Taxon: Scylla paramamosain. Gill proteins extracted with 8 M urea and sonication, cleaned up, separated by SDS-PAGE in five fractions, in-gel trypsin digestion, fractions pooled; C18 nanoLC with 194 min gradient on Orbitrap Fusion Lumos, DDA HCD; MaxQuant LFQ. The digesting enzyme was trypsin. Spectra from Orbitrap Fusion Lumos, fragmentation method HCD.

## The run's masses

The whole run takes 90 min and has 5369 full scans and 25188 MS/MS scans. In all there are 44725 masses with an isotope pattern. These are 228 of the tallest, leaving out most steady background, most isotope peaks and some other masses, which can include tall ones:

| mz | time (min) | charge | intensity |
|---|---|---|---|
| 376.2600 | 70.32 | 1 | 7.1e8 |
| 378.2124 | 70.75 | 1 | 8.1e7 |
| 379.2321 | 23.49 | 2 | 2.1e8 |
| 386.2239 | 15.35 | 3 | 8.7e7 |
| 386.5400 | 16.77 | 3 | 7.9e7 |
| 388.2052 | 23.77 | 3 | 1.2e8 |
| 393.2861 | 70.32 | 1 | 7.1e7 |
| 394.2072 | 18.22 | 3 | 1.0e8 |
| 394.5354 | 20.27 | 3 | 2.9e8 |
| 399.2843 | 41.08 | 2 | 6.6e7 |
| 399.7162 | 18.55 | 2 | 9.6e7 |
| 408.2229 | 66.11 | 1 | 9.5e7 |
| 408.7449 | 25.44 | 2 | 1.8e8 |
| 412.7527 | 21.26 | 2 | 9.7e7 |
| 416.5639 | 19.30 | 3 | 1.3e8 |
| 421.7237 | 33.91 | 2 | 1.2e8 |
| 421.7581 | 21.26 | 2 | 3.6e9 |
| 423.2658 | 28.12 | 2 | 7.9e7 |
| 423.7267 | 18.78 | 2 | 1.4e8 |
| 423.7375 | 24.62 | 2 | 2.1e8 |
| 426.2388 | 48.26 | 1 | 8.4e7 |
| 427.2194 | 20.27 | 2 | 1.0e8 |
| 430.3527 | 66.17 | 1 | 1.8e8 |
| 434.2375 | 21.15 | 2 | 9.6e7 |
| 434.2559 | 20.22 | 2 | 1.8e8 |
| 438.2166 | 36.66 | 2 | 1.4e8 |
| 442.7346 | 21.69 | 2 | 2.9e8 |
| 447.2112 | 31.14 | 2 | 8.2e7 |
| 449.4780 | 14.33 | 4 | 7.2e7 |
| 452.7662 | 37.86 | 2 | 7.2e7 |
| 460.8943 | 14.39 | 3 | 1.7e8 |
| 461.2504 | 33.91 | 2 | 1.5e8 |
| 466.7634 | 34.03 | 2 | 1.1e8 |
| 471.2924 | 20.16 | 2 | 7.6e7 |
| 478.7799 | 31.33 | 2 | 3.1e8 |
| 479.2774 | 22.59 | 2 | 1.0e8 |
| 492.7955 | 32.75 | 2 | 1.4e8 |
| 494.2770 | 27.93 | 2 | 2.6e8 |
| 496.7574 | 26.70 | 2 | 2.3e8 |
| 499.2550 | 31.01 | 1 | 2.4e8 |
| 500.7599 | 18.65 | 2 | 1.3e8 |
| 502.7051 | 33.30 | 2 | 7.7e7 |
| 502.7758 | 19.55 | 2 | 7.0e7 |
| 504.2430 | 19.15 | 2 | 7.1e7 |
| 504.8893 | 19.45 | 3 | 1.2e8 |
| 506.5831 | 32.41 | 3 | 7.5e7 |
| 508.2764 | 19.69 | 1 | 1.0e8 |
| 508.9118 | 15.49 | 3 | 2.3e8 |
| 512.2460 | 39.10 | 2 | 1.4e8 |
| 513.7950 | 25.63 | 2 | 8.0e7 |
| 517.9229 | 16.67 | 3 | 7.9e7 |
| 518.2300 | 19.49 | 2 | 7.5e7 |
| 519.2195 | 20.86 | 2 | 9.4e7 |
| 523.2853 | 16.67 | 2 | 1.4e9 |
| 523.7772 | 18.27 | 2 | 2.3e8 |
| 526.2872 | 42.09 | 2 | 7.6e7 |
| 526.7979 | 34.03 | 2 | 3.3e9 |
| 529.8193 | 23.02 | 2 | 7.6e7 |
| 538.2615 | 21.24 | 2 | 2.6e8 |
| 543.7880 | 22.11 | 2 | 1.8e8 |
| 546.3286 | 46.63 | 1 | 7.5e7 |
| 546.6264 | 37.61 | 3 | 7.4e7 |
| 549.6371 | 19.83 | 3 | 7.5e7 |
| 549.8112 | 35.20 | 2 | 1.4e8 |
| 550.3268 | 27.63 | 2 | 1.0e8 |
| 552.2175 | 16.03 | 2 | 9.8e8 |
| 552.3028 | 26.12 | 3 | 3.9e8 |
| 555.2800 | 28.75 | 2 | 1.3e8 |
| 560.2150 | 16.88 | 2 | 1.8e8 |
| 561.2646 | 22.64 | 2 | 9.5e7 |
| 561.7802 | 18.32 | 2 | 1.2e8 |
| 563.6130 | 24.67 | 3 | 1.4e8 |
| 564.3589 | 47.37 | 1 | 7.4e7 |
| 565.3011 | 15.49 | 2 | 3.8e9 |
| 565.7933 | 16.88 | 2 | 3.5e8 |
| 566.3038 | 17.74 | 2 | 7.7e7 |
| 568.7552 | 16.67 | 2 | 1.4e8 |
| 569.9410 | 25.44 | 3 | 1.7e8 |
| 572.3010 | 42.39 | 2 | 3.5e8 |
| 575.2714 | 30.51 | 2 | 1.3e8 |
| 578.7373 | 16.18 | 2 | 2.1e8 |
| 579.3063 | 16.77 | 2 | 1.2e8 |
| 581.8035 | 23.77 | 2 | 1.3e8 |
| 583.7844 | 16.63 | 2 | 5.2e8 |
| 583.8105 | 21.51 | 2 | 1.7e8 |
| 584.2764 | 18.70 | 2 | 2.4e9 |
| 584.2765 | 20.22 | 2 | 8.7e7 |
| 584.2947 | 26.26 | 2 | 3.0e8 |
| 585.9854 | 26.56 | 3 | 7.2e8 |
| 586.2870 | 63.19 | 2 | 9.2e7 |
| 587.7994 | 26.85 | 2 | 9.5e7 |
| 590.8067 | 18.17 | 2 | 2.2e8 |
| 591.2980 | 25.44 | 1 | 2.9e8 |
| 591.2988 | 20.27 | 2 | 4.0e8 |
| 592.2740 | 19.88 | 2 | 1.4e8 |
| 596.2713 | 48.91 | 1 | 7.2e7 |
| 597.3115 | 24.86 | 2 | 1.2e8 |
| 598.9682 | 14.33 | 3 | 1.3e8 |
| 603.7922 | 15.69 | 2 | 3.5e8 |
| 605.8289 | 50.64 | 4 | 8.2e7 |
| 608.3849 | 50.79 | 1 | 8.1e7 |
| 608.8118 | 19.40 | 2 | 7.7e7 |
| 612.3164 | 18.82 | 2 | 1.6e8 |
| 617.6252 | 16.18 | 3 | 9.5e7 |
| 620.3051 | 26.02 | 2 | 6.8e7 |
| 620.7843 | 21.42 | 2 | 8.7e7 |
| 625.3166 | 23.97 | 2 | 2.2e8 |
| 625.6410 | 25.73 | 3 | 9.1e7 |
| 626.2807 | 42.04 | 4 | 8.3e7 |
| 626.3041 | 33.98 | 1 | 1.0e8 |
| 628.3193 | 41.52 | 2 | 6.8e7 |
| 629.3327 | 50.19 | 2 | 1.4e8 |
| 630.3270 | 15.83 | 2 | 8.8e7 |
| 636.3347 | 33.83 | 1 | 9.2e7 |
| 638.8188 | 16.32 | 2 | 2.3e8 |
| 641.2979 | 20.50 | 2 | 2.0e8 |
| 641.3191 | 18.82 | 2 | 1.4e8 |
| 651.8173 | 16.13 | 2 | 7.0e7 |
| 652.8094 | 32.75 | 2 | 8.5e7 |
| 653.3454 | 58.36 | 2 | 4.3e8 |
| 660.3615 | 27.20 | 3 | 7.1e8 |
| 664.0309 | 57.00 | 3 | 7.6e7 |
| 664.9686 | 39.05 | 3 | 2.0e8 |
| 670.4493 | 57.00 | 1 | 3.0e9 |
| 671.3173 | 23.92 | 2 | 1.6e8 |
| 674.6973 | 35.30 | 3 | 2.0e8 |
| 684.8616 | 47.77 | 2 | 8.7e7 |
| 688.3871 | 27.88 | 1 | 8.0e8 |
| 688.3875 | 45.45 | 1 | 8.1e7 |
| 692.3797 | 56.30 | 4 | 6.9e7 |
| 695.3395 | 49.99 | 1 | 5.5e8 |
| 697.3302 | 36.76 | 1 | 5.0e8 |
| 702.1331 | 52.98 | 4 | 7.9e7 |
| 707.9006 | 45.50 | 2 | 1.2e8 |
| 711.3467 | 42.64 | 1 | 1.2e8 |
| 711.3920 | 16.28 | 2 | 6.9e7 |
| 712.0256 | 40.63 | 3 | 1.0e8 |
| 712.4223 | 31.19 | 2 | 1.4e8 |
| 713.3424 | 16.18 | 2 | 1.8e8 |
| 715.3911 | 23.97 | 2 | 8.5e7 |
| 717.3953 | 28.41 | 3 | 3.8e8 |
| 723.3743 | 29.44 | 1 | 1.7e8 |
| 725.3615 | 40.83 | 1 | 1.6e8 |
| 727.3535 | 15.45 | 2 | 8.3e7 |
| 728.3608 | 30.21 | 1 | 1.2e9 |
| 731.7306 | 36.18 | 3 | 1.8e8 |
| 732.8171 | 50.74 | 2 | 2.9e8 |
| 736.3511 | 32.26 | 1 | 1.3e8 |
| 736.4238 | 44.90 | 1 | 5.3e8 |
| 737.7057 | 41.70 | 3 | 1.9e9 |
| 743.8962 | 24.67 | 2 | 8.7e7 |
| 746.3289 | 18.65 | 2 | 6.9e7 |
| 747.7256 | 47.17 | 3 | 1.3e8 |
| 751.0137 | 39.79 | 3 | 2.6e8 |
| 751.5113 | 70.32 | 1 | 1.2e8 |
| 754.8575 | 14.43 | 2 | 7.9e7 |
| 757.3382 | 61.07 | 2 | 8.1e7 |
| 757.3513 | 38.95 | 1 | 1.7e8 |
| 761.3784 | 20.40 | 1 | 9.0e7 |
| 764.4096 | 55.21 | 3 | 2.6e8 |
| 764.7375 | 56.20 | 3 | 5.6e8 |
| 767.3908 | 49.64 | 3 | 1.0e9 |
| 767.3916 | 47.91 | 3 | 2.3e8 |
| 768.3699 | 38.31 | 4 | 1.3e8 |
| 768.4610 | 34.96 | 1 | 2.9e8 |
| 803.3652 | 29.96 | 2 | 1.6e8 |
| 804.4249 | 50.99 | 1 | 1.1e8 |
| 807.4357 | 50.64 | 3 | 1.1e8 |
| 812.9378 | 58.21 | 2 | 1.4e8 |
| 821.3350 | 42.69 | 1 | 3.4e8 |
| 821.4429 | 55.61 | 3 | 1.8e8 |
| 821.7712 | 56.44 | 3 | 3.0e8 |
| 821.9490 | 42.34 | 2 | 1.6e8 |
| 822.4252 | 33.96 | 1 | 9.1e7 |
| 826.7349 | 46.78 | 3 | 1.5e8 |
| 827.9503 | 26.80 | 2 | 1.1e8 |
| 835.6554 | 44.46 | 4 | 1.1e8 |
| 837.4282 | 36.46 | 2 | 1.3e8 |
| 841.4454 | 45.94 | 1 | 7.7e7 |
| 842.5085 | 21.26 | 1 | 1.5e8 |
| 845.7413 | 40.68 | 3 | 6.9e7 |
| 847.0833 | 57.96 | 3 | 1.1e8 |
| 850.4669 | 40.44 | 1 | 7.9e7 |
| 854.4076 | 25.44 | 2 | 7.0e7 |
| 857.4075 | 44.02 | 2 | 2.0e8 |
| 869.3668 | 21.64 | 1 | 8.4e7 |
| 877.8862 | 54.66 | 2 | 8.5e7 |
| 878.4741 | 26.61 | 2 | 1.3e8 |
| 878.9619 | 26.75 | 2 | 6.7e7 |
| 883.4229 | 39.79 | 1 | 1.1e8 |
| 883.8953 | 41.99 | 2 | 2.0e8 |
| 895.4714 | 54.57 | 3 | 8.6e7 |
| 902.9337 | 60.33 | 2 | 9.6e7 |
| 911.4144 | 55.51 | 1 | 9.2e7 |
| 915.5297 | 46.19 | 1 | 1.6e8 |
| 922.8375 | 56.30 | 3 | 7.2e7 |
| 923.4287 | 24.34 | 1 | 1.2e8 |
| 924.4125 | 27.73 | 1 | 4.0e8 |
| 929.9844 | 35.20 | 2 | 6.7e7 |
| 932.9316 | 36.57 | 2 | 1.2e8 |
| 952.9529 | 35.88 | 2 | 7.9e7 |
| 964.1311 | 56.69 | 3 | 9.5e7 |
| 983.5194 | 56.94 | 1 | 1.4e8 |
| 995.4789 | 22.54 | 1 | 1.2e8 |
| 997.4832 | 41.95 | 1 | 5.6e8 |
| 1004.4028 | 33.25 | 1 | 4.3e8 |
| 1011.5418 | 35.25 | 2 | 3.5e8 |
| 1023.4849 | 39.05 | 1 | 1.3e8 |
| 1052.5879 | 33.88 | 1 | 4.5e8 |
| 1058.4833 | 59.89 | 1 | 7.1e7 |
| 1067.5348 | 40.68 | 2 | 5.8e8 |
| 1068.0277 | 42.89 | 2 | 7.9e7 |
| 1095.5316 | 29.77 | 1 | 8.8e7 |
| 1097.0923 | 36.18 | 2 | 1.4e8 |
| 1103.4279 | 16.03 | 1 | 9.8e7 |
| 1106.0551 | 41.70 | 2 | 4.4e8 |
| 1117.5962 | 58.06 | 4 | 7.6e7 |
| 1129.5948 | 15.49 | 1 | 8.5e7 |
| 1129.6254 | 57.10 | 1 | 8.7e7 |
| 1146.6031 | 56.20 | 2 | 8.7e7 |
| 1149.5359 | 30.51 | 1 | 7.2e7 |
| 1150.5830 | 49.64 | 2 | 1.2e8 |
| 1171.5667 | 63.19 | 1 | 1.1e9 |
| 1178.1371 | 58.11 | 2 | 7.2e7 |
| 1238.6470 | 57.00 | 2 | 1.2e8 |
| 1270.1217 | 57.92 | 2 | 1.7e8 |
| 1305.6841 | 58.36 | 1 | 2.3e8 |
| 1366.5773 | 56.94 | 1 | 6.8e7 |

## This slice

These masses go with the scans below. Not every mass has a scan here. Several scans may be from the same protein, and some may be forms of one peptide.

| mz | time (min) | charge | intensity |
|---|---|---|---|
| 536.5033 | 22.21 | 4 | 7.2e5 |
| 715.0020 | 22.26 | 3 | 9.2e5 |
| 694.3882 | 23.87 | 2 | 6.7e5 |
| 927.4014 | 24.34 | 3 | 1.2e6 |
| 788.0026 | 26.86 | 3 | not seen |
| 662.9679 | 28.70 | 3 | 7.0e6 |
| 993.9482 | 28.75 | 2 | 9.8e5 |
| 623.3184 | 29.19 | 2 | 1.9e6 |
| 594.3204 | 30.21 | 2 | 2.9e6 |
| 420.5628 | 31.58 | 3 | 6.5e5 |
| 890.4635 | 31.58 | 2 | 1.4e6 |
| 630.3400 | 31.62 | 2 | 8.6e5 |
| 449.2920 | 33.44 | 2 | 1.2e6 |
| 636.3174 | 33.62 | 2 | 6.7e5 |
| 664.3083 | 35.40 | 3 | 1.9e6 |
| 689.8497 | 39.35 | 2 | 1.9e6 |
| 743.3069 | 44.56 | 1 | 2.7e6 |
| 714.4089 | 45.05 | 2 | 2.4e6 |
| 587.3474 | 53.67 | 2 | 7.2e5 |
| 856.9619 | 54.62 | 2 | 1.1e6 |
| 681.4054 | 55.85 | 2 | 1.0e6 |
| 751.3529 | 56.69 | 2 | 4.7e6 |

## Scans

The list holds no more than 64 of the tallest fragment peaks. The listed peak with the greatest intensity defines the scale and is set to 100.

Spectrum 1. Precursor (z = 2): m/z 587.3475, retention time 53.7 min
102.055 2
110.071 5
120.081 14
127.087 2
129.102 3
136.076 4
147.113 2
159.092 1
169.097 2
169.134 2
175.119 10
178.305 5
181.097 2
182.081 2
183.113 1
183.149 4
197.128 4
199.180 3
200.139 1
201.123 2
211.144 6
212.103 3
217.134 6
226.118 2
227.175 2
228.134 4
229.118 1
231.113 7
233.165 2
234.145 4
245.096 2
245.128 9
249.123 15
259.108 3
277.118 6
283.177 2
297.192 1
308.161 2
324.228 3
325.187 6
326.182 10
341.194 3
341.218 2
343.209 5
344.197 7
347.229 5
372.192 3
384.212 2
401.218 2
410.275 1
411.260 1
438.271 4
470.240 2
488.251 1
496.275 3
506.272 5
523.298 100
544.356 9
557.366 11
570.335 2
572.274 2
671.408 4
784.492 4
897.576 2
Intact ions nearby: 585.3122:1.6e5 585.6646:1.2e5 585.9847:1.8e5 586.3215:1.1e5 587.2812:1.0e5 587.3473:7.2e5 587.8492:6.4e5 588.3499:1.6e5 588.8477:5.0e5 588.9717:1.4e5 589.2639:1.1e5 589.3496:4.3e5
Identified fragments:
y1 +K 147.113
y2 +S 234.145
y3 +L 347.229
y5 +PL 557.366
y6 +N 671.408
y7 +L 784.492
y8 +I 897.576
b2 +EF 277.118
y1-H2O 129.102
b2-H2O 259.108
b3-H2O 372.192
a1 102.055
a2 249.123
int. PLL 324.228
int. LNP 325.187
int. ILN 341.218
int. PLLS 411.260
int. ILNP 438.271
imm(F) 120.081
Ranked matches: {"EFILNPLLSK": "firm, 99%"}
Source protein: Oligomycin sensitivity conferral protein (O3P69_018607, A0AAW0T5F9)

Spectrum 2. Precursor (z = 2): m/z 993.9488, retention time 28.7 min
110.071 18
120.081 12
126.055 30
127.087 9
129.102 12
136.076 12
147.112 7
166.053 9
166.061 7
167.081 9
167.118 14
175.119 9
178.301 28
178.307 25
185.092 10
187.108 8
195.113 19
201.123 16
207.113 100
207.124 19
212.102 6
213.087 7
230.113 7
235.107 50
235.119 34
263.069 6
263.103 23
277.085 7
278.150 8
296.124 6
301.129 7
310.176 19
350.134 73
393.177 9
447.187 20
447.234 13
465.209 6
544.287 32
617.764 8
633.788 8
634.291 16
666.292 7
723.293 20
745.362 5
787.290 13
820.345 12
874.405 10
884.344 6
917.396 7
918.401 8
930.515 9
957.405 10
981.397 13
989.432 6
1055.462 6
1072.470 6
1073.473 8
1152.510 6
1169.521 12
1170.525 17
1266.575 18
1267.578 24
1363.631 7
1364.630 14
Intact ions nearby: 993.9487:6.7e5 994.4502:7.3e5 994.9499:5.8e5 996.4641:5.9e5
Identified fragments:
y1 +K 147.112
y2 +Y 310.176
y3 +H 447.234
y4 +P 544.287
y6 +SN 745.362
y7 +E 874.405
y8 +D 989.432
b2 +SF 235.107
b3 +D 350.134
y1-H2O 129.102
y9-CH4SO 1072.470
y10-CH4SO 1169.521
y11-CH4SO 1266.575
y12-CH4SO 1363.631
a2 207.113
imm(H) 110.071
imm(F) 120.081
imm(Y) 136.076
y9-CH4SO iso1 1073.473
y10-CH4SO iso1 1170.525
y11-CH4SO iso1 1267.578
Ranked matches: {"SFDIPPPPM(ox)DESNPHYK": "firm, 99%"}
Source protein: Phosphoglycerate mutase (O3P69_017993, A0AAW0TIS7)

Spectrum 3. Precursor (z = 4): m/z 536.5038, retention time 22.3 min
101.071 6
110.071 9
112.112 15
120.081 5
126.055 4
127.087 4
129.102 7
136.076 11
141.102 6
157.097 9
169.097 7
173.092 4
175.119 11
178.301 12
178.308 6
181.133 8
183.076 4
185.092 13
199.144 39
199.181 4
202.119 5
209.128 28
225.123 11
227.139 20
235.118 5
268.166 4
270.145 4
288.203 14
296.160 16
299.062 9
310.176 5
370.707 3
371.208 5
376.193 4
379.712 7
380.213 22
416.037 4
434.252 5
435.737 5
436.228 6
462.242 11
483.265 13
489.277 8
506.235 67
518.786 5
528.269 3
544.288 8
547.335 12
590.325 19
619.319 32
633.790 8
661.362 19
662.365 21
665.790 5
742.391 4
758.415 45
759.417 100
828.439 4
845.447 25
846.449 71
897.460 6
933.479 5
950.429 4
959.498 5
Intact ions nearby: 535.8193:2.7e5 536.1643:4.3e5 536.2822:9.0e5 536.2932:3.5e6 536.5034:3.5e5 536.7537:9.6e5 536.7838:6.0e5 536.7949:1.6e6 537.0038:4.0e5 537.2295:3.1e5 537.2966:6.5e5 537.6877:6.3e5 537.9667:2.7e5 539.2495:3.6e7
Against scan 2, this peptide measures about 156.10 Da heavier. The peaks in common include that scan's y2 and y4. Moved by the same mass: scan 2's b3 to 506.235 (b4 here).
Identified fragments:
y2 +YK 310.176
y4 +PH 544.288
y11²⁺ 665.790
y16²⁺ 950.429
b4 506.235
b5 +I 619.319
y1-H2O 129.102
y11-CH4SO²⁺ 633.790
imm(H) 110.071
imm(F) 120.081
imm(Y) 136.076
Ranked matches: {"RSFDIPPPPM(ox)DESNPHYK": "good, 90%"}
Source protein: Phosphoglycerate mutase (O3P69_017993, A0AAW0TIS7)

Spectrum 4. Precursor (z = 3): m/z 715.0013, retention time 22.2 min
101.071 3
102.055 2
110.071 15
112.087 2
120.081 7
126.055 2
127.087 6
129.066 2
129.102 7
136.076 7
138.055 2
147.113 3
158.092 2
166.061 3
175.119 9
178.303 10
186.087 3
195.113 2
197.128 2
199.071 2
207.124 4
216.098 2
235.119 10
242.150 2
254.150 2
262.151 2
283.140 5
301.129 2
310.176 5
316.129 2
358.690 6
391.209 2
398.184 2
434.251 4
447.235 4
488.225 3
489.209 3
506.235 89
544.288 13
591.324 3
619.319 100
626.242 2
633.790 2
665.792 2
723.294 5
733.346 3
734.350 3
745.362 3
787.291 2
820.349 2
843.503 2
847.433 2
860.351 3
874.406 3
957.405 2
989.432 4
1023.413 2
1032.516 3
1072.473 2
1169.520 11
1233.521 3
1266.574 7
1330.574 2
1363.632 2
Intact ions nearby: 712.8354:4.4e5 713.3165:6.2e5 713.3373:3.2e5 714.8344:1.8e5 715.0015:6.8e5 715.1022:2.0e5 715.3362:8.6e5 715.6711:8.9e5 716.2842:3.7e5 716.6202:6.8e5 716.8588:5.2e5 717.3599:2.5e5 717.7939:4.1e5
The same neutral mass as scan 3, in a different charge state and at about the same time. The peaks in common include that scan's b4, b5, y2, y4 and y11²⁺.
Identified fragments:
y1 +K 147.113
y2 +Y 310.176
y3 +H 447.235
y4 +P 544.288
y6 +SN 745.362
y7 +E 874.406
y8 +D 989.432
y10 +PM(ox) 1233.521
y11 +P 1330.574
y11²⁺ 665.792
b3 +RSF 391.209
b4 +D 506.235
b5 +I 619.319
b6²⁺ +P 358.690
y1-H2O 129.102
y9-CH4SO 1072.473
y10-CH4SO 1169.520
y11-CH4SO 1266.574
y11-CH4SO²⁺ 633.790
y12-CH4SO 1363.632
b4-H2O 488.225
b4-NH3 489.209
a5 591.324
int. PP 195.113
int. PH-CO 207.124
int. PH 235.119
int. HY 301.129
int. PHY 398.184
imm(E) 102.055
imm(H) 110.071
imm(R-NH3) 112.087
imm(F) 120.081
imm(Y) 136.076
Ranked matches: {"RSFDIPPPPM(ox)DESNPHYK": "firm, 99%"}
Source protein: Phosphoglycerate mutase (O3P69_017993, A0AAW0TIS7)

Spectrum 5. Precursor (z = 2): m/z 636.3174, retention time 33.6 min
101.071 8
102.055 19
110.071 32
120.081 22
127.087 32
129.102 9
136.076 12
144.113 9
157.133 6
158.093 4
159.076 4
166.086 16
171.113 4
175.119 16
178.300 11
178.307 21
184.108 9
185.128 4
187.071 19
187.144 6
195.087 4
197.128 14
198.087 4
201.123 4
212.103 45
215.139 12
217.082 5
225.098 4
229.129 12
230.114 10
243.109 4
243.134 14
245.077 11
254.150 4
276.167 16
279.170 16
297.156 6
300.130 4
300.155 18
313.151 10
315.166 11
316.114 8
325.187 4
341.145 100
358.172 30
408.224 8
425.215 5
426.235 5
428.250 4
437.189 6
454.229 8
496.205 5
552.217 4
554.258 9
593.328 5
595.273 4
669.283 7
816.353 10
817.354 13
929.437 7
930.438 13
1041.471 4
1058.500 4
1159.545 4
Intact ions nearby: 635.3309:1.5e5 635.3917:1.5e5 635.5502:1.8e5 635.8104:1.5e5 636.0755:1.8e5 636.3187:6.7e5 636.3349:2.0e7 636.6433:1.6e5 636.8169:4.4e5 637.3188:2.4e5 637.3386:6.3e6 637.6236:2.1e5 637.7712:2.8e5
Identified fragments:
y1 +R 175.119
y3 +YS 425.215
y4 +E 554.258
y5 +D 669.283
y6 +F 816.353
y7 +L 929.437
b2 +IT 215.139
y1-NH3 158.093
b2-H2O 197.128
b3-H2O 325.187
a2 187.144
imm(Q) 101.071
imm(E) 102.055
imm(F) 120.081
imm(Y) 136.076
Ranked matches: {"ITQLFDEYSR": "firm, 99%"}
Source protein: 60S acidic ribosomal protein P0 (O3P69_020150, A0AAW0TK62)

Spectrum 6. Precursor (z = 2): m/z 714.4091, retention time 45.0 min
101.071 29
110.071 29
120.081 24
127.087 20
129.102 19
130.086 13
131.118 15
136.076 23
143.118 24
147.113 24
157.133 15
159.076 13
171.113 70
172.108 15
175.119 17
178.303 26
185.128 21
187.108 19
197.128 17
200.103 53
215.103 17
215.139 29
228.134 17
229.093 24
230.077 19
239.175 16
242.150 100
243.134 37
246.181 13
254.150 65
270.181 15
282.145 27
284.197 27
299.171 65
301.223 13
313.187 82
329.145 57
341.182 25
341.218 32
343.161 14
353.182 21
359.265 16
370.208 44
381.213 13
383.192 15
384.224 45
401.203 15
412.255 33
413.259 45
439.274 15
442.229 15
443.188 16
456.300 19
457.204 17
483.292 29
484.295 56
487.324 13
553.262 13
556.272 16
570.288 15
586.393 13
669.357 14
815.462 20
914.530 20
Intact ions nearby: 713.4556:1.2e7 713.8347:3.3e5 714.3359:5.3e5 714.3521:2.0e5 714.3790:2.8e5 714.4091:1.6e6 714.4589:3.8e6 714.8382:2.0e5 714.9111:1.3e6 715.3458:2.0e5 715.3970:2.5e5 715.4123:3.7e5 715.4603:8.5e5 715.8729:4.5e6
Identified fragments:
y1 +K 147.113
y2 +V 246.181
y3 +L 359.265
y4 +Q 487.324
y5 +V 586.393
y7 +ND 815.462
y8 +V 914.530
b2 +GT 159.076
b4 +IE 401.203
y1-H2O 129.102
y1-NH3 130.086
b3-H2O 254.150
b4-H2O 383.192
imm(Q) 101.071
Ranked matches: {"GTIEIVNDVQLVK": "good, 90%"}
Source protein: 60S acidic ribosomal protein P0 (O3P69_020150, A0AAW0TK62)

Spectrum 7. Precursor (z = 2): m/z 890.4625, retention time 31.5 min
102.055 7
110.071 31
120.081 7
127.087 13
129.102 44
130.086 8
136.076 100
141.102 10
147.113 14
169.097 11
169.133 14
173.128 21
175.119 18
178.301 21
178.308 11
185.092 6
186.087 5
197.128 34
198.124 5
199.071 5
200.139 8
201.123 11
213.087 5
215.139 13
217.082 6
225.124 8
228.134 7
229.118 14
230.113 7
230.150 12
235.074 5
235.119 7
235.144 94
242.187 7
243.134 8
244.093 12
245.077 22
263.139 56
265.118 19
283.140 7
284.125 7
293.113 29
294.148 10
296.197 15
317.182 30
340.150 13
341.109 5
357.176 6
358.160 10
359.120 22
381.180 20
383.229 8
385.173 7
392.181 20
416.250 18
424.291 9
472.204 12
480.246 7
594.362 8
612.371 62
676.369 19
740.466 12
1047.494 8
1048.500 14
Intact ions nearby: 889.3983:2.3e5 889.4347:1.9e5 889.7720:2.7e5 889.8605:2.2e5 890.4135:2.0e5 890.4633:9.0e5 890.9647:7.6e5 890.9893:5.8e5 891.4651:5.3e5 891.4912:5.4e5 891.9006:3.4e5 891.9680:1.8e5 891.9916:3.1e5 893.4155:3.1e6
Identified fragments:
y1 +K 147.113
y2 +M(ox) 294.148
y3 +S 381.180
y4 +V 480.246
y6 +PV 676.369
b2 +VY 263.139
b3 +E 392.181
y1-H2O 129.102
y1-NH3 130.086
y2-CH4SO 230.150
y3-CH4SO 317.182
y4-CH4SO 416.250
y6-CH4SO 612.371
y7-CH4SO 740.466
a2 235.144
int. PVV 296.197
int. ELD-H2O 340.150
int. DEN-H2O 341.109
int. ENL 357.176
int. ELD 358.160
int. DEN 359.120
int. PVVS 383.229
int. KPVV 424.291
int. LDEN 472.204
imm(E) 102.055
imm(Y) 136.076
Ranked matches: {"VYELDENLKPVVSM(ox)K": "firm, 99%"}
Source protein: Phosphoglycerate mutase (O3P69_017993, A0AAW0TIS7)

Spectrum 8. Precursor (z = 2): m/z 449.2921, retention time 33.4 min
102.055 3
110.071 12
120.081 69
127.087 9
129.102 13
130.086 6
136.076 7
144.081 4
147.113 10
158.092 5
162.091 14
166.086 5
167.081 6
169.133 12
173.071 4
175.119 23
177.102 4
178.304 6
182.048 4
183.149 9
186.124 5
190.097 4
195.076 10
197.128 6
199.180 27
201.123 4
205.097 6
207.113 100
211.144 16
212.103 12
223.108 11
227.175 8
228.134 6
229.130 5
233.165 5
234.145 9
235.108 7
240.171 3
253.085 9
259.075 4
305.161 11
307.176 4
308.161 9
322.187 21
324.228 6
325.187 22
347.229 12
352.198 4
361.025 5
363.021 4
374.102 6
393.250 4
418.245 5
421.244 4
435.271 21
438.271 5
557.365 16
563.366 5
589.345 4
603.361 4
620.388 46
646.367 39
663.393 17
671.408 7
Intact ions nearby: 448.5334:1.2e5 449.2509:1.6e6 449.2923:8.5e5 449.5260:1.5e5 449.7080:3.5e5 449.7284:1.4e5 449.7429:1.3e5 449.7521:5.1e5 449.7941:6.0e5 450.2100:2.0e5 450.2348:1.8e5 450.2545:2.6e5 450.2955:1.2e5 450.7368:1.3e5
Compared with scan 1, the neutral mass is about 276.11 Da lighter. Recurring here: scan 1's y1, y2, y3, y5 and y6.
Identified fragments:
y1 +K 147.113
y2 +S 234.145
y3 +L 347.229
y5 +PL 557.365
y6 +N 671.408
b2 +IL 227.175
b4 +NP 438.271
y1-H2O 129.102
y1-NH3 130.086
b4-NH3 421.244
a2 199.180
Ranked matches: {"ILNPLLSK": "good, 85%"}
Source protein: Oligomycin sensitivity conferral protein (O3P69_018607, A0AAW0T5F9)

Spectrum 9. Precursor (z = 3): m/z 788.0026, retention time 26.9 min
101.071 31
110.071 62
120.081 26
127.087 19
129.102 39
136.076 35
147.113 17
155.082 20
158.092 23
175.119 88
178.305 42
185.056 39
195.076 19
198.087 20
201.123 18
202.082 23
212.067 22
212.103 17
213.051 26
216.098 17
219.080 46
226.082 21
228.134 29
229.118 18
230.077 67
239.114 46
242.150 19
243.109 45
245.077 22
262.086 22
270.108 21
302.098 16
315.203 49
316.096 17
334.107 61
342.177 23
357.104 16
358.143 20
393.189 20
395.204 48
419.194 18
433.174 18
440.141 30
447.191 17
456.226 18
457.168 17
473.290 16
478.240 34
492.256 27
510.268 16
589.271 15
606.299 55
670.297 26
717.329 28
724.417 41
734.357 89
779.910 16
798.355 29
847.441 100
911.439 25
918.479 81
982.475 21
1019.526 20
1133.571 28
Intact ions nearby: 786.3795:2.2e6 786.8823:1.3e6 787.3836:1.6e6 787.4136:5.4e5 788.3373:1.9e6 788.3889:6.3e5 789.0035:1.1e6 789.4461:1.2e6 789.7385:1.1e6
Identified fragments:
y1 +R 175.119
y3 +GY 395.204
y5 +QM(ox) 670.297
y6 +Q 798.355
y7 +L 911.439
y7²⁺ 456.226
y8 +A 982.475
b2 +DN 230.077
y1-NH3 158.092
y4-CH4SO 478.240
y5-CH4SO 606.299
y6-CH4SO 734.357
y7-CH4SO 847.441
y8-CH4SO 918.479
y9-CH4SO 1019.526
y10-CH4SO 1133.571
b2-H2O 212.067
b2-NH3 213.051
b4-NH3 357.104
b5-H2O 457.168
a2 202.082
int. DEG 302.098
int. GEM(ox)-H2O 316.096
int. GEM(ox) 334.107
imm(Q) 101.071
imm(Y) 136.076
Ranked matches: {"DNSGTIDEGEM(ox)NTALQQM(ox)GYR": "good, 90%"}
Source protein: EF-hand domain-containing protein (O3P69_013043, A0AAW0TUB6)

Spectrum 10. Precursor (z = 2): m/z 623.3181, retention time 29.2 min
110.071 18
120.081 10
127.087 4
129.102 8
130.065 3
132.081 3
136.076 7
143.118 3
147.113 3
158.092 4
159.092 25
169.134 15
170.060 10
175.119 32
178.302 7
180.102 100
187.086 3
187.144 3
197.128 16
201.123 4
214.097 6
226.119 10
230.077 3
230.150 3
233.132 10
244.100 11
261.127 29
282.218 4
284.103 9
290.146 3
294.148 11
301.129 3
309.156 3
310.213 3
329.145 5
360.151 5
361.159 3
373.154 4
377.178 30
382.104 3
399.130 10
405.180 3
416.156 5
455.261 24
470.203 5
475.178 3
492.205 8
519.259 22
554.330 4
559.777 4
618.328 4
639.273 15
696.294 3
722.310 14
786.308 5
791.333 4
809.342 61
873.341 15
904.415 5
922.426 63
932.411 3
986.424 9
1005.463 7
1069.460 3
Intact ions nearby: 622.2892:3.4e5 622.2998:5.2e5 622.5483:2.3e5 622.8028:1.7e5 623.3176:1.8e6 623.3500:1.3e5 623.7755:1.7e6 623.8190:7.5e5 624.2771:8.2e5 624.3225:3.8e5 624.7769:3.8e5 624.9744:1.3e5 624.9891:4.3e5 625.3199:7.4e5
Identified fragments:
y1 +K 147.113
y2 +M(ox) 294.148
y4 +PQ 519.259
y5 +V 618.328
b2 +WN 301.129
b3 +D 416.156
y1-H2O 129.102
y2-CH4SO 230.150
y3-NH3 405.180
y4-CH4SO 455.261
y5-CH4SO 554.330
b2-NH3 284.103
b3-NH3 399.130
imm(W) 159.092
Ranked matches: {"WNDVIVPQM(ox)K": "good, 90%"}
Source protein: Phosphoglycerate mutase (O3P69_017993, A0AAW0TIS7)

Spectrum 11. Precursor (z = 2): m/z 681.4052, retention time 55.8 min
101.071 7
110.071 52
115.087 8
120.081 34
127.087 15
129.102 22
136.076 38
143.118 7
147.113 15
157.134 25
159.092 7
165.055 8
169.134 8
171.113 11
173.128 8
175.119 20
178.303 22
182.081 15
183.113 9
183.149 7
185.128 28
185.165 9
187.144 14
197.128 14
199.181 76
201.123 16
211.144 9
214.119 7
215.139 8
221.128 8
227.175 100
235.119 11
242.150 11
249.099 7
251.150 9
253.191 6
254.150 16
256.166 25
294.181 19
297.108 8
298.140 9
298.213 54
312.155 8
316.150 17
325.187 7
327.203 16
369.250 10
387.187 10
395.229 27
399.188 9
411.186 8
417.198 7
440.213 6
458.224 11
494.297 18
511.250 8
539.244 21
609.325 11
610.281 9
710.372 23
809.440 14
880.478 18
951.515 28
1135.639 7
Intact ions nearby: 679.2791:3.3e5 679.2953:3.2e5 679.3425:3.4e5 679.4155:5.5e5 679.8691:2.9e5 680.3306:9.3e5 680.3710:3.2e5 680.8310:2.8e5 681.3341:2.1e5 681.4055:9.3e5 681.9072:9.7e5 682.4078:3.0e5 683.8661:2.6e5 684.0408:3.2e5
Identified fragments:
y1 +K 147.113
y2 +F 294.181
y3 +T 395.229
y4 +V 494.297
y5 +D 609.325
y6 +T 710.372
y7 +V 809.440
y8 +A 880.478
y9 +A 951.515
y11 +AI 1135.639
b2 +LL 227.175
b3 +A 298.213
y1-H2O 129.102
a2 199.181
int. AV-CO 143.118
int. LA-CO 157.134
int. AV 171.113
int. VT-CO 173.128
int. VT-H2O 183.113
int. LA 185.128
int. VT 201.123
int. AAV 242.150
int. AIA 256.166
int. VTD-H2O 298.140
int. VTD 316.150
int. AIAA 327.203
int. LAIA 369.250
int. AVTD 387.187
int. TDVT 417.198
imm(F) 120.081
Ranked matches: {"LLAIAAVTDVTFK": "firm, 99%"}
Source protein: 60S acidic ribosomal protein P0 (O3P69_020150, A0AAW0TK62)

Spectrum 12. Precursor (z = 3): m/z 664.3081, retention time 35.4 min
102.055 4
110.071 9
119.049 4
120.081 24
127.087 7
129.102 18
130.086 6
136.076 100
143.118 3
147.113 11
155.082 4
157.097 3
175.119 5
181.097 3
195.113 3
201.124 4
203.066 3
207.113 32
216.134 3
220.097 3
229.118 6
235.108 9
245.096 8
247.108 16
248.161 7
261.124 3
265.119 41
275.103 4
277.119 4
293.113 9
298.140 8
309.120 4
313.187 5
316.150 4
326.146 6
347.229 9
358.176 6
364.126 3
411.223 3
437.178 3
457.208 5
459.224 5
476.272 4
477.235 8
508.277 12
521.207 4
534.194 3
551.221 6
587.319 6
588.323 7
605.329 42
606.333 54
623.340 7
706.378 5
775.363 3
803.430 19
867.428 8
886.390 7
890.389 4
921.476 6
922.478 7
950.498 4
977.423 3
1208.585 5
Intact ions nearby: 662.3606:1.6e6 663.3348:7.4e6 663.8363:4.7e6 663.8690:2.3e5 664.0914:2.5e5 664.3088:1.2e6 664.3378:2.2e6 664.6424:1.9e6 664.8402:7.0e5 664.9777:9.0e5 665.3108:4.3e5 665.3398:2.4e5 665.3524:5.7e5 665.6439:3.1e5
Identified fragments:
y1 +K 147.113
y3 +SL 347.229
y4 +E 476.272
y5 +F 623.340
y7 +PM(ox) 867.428
b2 +YA 235.108
b9 977.423
y1-H2O 129.102
y1-NH3 130.086
y5-H2O 605.329
y6-CH4SO 706.378
y7-CH4SO 803.430
y8-CH4SO 950.498
y10-CH4SO 1208.585
a2 207.113
int. PSK 313.187
int. FESL 477.235
int. EFPM(ox) 521.207
imm(E) 102.055
imm(F) 120.081
imm(Y) 136.076
Ranked matches: {"YADGPSKEEFPM(ox)FESLK": "good, 90%"}
Source protein: Phosphoglycerate mutase (O3P69_017993, A0AAW0TIS7)

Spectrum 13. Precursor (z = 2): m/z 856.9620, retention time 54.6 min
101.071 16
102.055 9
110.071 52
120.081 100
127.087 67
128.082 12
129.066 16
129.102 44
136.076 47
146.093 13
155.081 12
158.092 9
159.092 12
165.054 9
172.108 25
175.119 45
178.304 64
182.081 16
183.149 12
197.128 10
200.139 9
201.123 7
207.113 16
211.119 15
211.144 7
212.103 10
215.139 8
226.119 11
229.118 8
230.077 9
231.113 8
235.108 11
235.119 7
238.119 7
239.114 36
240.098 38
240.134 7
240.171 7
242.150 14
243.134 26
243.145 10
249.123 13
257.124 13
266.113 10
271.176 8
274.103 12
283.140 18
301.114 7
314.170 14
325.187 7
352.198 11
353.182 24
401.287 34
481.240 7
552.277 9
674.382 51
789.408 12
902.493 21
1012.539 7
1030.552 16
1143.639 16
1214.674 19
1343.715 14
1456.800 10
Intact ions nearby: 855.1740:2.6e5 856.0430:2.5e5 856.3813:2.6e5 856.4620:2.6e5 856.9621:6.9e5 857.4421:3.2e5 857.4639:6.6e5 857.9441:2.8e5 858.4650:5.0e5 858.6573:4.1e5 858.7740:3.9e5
Identified fragments:
y1 +R 175.119
y3 +LL 401.287
y6 +TGD 674.382
y7 +D 789.408
y8 +L 902.493
y9 +Q 1030.552
y10 +L 1143.639
y11 +A 1214.674
y12 +E 1343.715
y13 +L 1456.800
b2 +QQ 257.124
y1-NH3 158.092
y2-NH3 271.176
y9-H2O 1012.539
b2-H2O 239.114
b2-NH3 240.098
b3-H2O 352.198
b3-NH3 353.182
b4-H2O 481.240
b5-H2O 552.277
a1 101.071
int. DTG 274.103
int. LEA 314.170
imm(E) 102.055
Ranked matches: {"QQLEALQLDTGDLLR": "firm, 99%"}
Source protein: Phenazine biosynthesis-like domain-containing protein (O3P69_015098, A0AAW0T614)

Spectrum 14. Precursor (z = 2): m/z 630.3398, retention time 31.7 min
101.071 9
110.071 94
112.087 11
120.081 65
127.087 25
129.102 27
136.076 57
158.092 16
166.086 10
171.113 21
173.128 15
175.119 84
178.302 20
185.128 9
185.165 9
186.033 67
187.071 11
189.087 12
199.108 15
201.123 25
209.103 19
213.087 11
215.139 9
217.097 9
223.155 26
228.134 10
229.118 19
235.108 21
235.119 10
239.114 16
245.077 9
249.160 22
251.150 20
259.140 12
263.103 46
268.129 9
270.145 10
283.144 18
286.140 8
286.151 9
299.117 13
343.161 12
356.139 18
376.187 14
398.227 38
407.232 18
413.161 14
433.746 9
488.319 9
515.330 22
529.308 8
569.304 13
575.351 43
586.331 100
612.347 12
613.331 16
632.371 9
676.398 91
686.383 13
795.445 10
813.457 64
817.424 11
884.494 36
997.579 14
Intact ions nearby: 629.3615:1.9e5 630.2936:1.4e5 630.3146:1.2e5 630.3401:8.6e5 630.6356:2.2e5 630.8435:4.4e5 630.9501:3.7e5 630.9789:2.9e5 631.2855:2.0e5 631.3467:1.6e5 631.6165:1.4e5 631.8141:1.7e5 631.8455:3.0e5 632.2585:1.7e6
Identified fragments:
y1 +R 175.119
y4 +VLT 488.319
y5 +S 575.351
y6 +T 676.398
y7 +H 813.457
y7²⁺ 407.232
y8 +A 884.494
y9 +L 997.579
b2 +FD 263.103
b3 +L 376.187
y1-NH3 158.092
y2-NH3 259.140
y7-H2O 795.445
y7-H2O²⁺ 398.227
y8-H2O²⁺ 433.746
a2 235.108
int. LA 185.128
int. TS 189.087
int. DL-CO 201.123
int. AH 209.103
int. LT 215.139
int. DL 229.118
int. HT 239.114
imm(H) 110.071
imm(R-NH3) 112.087
imm(F) 120.081
Ranked matches: {"FDLAHTSVLTR": "firm, 99%"}
Source protein: Phosphoglycerate mutase (O3P69_017993, A0AAW0TIS7)

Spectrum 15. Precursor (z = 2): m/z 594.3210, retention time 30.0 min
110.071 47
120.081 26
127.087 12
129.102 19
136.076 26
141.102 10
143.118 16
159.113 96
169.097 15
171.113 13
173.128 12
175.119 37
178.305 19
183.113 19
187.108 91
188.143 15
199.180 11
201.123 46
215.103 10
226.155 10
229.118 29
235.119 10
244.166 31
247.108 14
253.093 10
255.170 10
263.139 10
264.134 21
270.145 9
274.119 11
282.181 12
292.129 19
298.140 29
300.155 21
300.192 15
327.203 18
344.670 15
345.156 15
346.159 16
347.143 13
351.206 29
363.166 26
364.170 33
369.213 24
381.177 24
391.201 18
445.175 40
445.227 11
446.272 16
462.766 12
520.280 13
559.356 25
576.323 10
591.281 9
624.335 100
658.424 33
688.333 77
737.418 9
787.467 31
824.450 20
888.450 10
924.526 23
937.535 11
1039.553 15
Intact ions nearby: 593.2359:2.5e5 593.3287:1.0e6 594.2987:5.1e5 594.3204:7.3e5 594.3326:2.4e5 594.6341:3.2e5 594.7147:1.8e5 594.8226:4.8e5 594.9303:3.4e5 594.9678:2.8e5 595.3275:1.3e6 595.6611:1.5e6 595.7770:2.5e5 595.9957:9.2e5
Identified fragments:
y2 +PK 244.166
y3 +M(ox) 391.201
y5 +AE 591.281
y6 +P 688.333
y6²⁺ 344.670
y8 +SL 888.450
b2 +SV 187.108
b3 +L 300.192
y1-H2O 129.102
y2-H2O 226.155
y3-CH4SO 327.203
y6-CH4SO 624.335
y7-CH4SO 737.418
y8-CH4SO 824.450
y9-CH4SO 937.535
b2-H2O 169.097
b3-H2O 282.181
b4-H2O 369.213
a2 159.113
int. PAE 298.140
int. PAEM(ox) 445.175
Ranked matches: {"SVLSLPAEM(ox)PK": "firm, 99%"}
Source protein: ATP synthase subunit d, mitochondrial (O3P69_016705, A0AAW0SXV8)

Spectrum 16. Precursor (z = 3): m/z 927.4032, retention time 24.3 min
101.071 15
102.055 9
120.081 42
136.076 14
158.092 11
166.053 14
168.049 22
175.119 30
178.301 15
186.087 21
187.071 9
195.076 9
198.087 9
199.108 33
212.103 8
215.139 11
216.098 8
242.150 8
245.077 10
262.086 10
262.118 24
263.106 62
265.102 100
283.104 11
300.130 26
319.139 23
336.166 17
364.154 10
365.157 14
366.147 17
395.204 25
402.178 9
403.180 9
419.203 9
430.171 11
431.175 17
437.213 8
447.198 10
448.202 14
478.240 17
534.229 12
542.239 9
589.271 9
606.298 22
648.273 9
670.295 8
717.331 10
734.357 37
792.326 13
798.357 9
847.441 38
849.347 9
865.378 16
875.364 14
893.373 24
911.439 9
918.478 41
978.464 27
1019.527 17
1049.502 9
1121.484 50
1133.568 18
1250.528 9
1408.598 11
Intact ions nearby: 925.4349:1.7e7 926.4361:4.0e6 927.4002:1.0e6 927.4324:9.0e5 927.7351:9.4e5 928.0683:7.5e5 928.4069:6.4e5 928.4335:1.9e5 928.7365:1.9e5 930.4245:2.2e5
Compared with scan 9, this peptide measures about 418.20 Da heavier. Recurring here: scan 9's y1, y3, y5, y6 and y7. Shifted by that mass: that scan's b2 to 648.273 (b5 here).
Identified fragments:
y1 +R 175.119
y3 +GY 395.204
y4 +M(ox) 542.239
y5 +Q 670.295
y6 +Q 798.357
y7 +L 911.439
b2 +FD 263.106
b3 +R 419.203
b4 +D 534.229
b5 +N 648.273
b7 +SG 792.326
b8 +T 893.373
b10 +ID 1121.484
b11 +E 1250.528
b15²⁺ 849.347
y1-NH3 158.092
y4-CH4SO 478.240
y5-CH4SO 606.298
y6-CH4SO 734.357
y7-CH4SO 847.441
y8-CH4SO 918.478
y9-CH4SO 1019.527
y10-CH4SO 1133.568
b3-NH3 402.178
b8-H2O 875.364
a8 865.378
imm(Q) 101.071
imm(E) 102.055
imm(F) 120.081
imm(Y) 136.076
Ranked matches: {"FDRDNSGTIDEGEM(ox)NTALQQM(ox)GYR": "firm, 99%"}
Source protein: EF-hand domain-containing protein (O3P69_013043, A0AAW0TUB6)

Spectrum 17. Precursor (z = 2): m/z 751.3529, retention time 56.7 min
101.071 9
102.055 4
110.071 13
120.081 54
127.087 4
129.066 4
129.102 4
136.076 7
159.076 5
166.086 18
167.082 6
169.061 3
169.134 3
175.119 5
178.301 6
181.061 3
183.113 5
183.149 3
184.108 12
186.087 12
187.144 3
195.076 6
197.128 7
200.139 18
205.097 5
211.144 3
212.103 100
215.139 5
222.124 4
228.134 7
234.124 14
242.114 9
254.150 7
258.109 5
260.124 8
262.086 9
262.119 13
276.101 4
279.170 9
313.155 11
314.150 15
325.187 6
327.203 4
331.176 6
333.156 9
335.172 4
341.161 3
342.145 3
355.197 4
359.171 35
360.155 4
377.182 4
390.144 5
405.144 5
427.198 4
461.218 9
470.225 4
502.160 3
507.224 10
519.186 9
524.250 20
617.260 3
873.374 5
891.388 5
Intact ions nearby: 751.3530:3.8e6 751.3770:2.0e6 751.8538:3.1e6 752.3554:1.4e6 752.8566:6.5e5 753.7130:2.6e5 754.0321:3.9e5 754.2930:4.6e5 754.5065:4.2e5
Identified fragments:
y1 +F 166.086
y2 +L 279.170
b2 +TG 159.076
b3 +T 260.124
b8 891.388
b3-H2O 242.114
b4-H2O 355.197
b5-NH3 470.225
b6-NH3 617.260
b8-H2O 873.374
int. FGQ 333.156
int. NM(ox)Q 390.144
int. M(ox)QE 405.144
int. NM(ox)QE 519.186
imm(Q) 101.071
imm(E) 102.055
imm(F) 120.081
Ranked matches: {"TGTINM(ox)QEFGQLF": "good, 85%"}
Source protein: EF-hand domain-containing protein (O3P69_013043, A0AAW0TUB6)

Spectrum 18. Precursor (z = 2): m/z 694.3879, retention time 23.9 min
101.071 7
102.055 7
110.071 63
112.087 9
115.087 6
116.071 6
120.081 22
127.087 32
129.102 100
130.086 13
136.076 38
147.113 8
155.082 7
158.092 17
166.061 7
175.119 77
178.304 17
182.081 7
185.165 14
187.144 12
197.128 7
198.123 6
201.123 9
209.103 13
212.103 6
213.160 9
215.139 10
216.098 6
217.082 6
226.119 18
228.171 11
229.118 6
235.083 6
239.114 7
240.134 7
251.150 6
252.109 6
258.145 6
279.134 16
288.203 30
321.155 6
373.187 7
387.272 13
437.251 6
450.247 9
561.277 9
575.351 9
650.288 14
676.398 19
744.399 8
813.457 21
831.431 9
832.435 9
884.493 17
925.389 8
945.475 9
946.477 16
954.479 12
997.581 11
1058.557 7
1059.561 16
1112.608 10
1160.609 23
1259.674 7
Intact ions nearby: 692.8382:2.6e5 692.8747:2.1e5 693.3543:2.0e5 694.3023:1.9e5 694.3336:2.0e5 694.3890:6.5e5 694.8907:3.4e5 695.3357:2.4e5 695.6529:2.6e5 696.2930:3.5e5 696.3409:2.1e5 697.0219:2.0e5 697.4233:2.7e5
Compared with scan 14, this peptide measures about 128.10 Da heavier. Shared peaks include scan 14's y1, y5, y6, y7, y8 and y9.
Identified fragments:
y1 +R 175.119
y5 575.351
y6 +T 676.398
y7 +H 813.457
y8 +A 884.493
y9 +L 997.581
y11 +FD 1259.674
b10 1112.608
y1-NH3 158.092
b3-H2O 373.187
imm(H) 110.071
imm(R-NH3) 112.087
imm(F) 120.081
Ranked matches: {"KFDLAHTSVLTR": "firm, 99%"}
Source protein: Phosphoglycerate mutase (O3P69_017993, A0AAW0TIS7)

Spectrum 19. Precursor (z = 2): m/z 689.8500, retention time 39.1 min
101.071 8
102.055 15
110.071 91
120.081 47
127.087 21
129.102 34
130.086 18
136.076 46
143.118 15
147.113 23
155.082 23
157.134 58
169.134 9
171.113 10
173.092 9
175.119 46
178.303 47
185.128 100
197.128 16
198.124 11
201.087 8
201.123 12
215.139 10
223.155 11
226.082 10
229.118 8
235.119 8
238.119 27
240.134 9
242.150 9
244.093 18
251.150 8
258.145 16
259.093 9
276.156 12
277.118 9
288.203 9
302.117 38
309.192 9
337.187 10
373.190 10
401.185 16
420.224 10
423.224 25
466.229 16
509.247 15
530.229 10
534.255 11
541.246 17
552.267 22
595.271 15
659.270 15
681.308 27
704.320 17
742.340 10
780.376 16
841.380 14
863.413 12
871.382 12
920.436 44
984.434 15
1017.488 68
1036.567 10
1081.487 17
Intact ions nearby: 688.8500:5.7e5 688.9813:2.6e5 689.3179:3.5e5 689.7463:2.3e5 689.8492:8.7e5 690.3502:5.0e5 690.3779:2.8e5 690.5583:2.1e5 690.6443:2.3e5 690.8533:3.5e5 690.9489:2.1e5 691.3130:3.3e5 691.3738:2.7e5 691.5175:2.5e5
Identified fragments:
y1 +K 147.113
y2 +E 276.156
y3 +F 423.224
y4 +E 552.267
y5 +E 681.308
y6 +V 780.376
y8 +GM(ox) 984.434
y9 +P 1081.487
y9²⁺ 541.246
b2 +IA 185.128
y1-H2O 129.102
y1-NH3 130.086
y2-H2O 258.145
y4-H2O 534.255
y7-CH4SO 863.413
y8-CH4SO 920.436
y9-CH4SO 1017.488
y9-CH4SO²⁺ 509.247
a2 157.134
int. PGM(ox) 302.117
int. PGM(ox)V 401.185
int. PGM(ox)VE 530.229
int. PGM(ox)VEE 659.270
imm(E) 102.055
imm(F) 120.081
Ranked matches: {"IAIPGM(ox)VEEFEK": "firm, 99%"}
Source protein: ATP synthase subunit d, mitochondrial (O3P69_016705, A0AAW0SXV8)

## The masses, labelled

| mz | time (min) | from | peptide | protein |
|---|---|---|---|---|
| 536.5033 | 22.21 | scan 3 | RSFDIPPPPM(ox)DESNPHYK | Phosphoglycerate mutase (A0AAW0TIS7) |
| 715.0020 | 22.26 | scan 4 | RSFDIPPPPM(ox)DESNPHYK | Phosphoglycerate mutase (A0AAW0TIS7) |
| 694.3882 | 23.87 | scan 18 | KFDLAHTSVLTR | Phosphoglycerate mutase (A0AAW0TIS7) |
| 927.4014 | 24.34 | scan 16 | FDRDNSGTIDEGEM(ox)NTALQQM(ox)GYR | EF-hand domain-containing protein (A0AAW0TUB6) |
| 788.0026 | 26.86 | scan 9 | DNSGTIDEGEM(ox)NTALQQM(ox)GYR | EF-hand domain-containing protein (A0AAW0TUB6) |
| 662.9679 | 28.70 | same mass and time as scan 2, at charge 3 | SFDIPPPPM(ox)DESNPHYK | Phosphoglycerate mutase (A0AAW0TIS7) |
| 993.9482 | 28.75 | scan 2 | SFDIPPPPM(ox)DESNPHYK | Phosphoglycerate mutase (A0AAW0TIS7) |
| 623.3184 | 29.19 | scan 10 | WNDVIVPQM(ox)K | Phosphoglycerate mutase (A0AAW0TIS7) |
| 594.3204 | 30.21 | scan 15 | SVLSLPAEM(ox)PK | ATP synthase subunit d, mitochondrial (A0AAW0SXV8) |
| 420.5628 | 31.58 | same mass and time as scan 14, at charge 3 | FDLAHTSVLTR | Phosphoglycerate mutase (A0AAW0TIS7) |
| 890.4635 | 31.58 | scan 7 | VYELDENLKPVVSM(ox)K | Phosphoglycerate mutase (A0AAW0TIS7) |
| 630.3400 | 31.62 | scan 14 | FDLAHTSVLTR | Phosphoglycerate mutase (A0AAW0TIS7) |
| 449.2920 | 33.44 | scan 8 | ILNPLLSK | Oligomycin sensitivity conferral protein (A0AAW0T5F9) |
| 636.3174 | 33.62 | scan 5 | ITQLFDEYSR | 60S acidic ribosomal protein P0 (A0AAW0TK62) |
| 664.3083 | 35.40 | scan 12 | YADGPSKEEFPM(ox)FESLK | Phosphoglycerate mutase (A0AAW0TIS7) |
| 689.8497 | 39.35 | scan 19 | IAIPGM(ox)VEEFEK | ATP synthase subunit d, mitochondrial (A0AAW0SXV8) |
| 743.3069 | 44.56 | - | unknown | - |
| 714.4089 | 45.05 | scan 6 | GTIEIVNDVQLVK | 60S acidic ribosomal protein P0 (A0AAW0TK62) |
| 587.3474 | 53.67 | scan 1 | EFILNPLLSK | Oligomycin sensitivity conferral protein (A0AAW0T5F9) |
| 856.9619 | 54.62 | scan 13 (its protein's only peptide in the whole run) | QQLEALQLDTGDLLR | Phenazine biosynthesis-like domain-containing protein (A0AAW0T614) (rests on one peptide) |
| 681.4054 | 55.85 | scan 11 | LLAIAAVTDVTFK | 60S acidic ribosomal protein P0 (A0AAW0TK62) |
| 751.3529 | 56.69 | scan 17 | TGTINM(ox)QEFGQLF | EF-hand domain-containing protein (A0AAW0TUB6) |

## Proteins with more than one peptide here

- Scans 1 and 8: 2 peptides of Oligomycin sensitivity conferral protein (O3P69_018607, A0AAW0T5F9). These scans cover residues 71-80 of its 208 residues.
- Scans 2, 3, 4, 7, 10, 12, 14 and 18: 7 peptides of Phosphoglycerate mutase (O3P69_017993, A0AAW0TIS7). These scans cover residues 111-122, 177-194, 202-218, 228-237 and 278-292 of its 314 residues.
- Scans 5, 6 and 11: 3 peptides of 60S acidic ribosomal protein P0 (O3P69_020150, A0AAW0TK62). These scans cover residues 17-26, 150-162 and 248-260 of its 314 residues.
- Scans 9, 16 and 17: 3 peptides of EF-hand domain-containing protein (O3P69_013043, A0AAW0TUB6). These scans cover residues 171-183 and 196-219 of its 285 residues.
- Scans 15 and 19: 2 peptides of ATP synthase subunit d, mitochondrial (O3P69_016705, A0AAW0SXV8). These scans cover residues 41-51 and 61-72 of its 171 residues.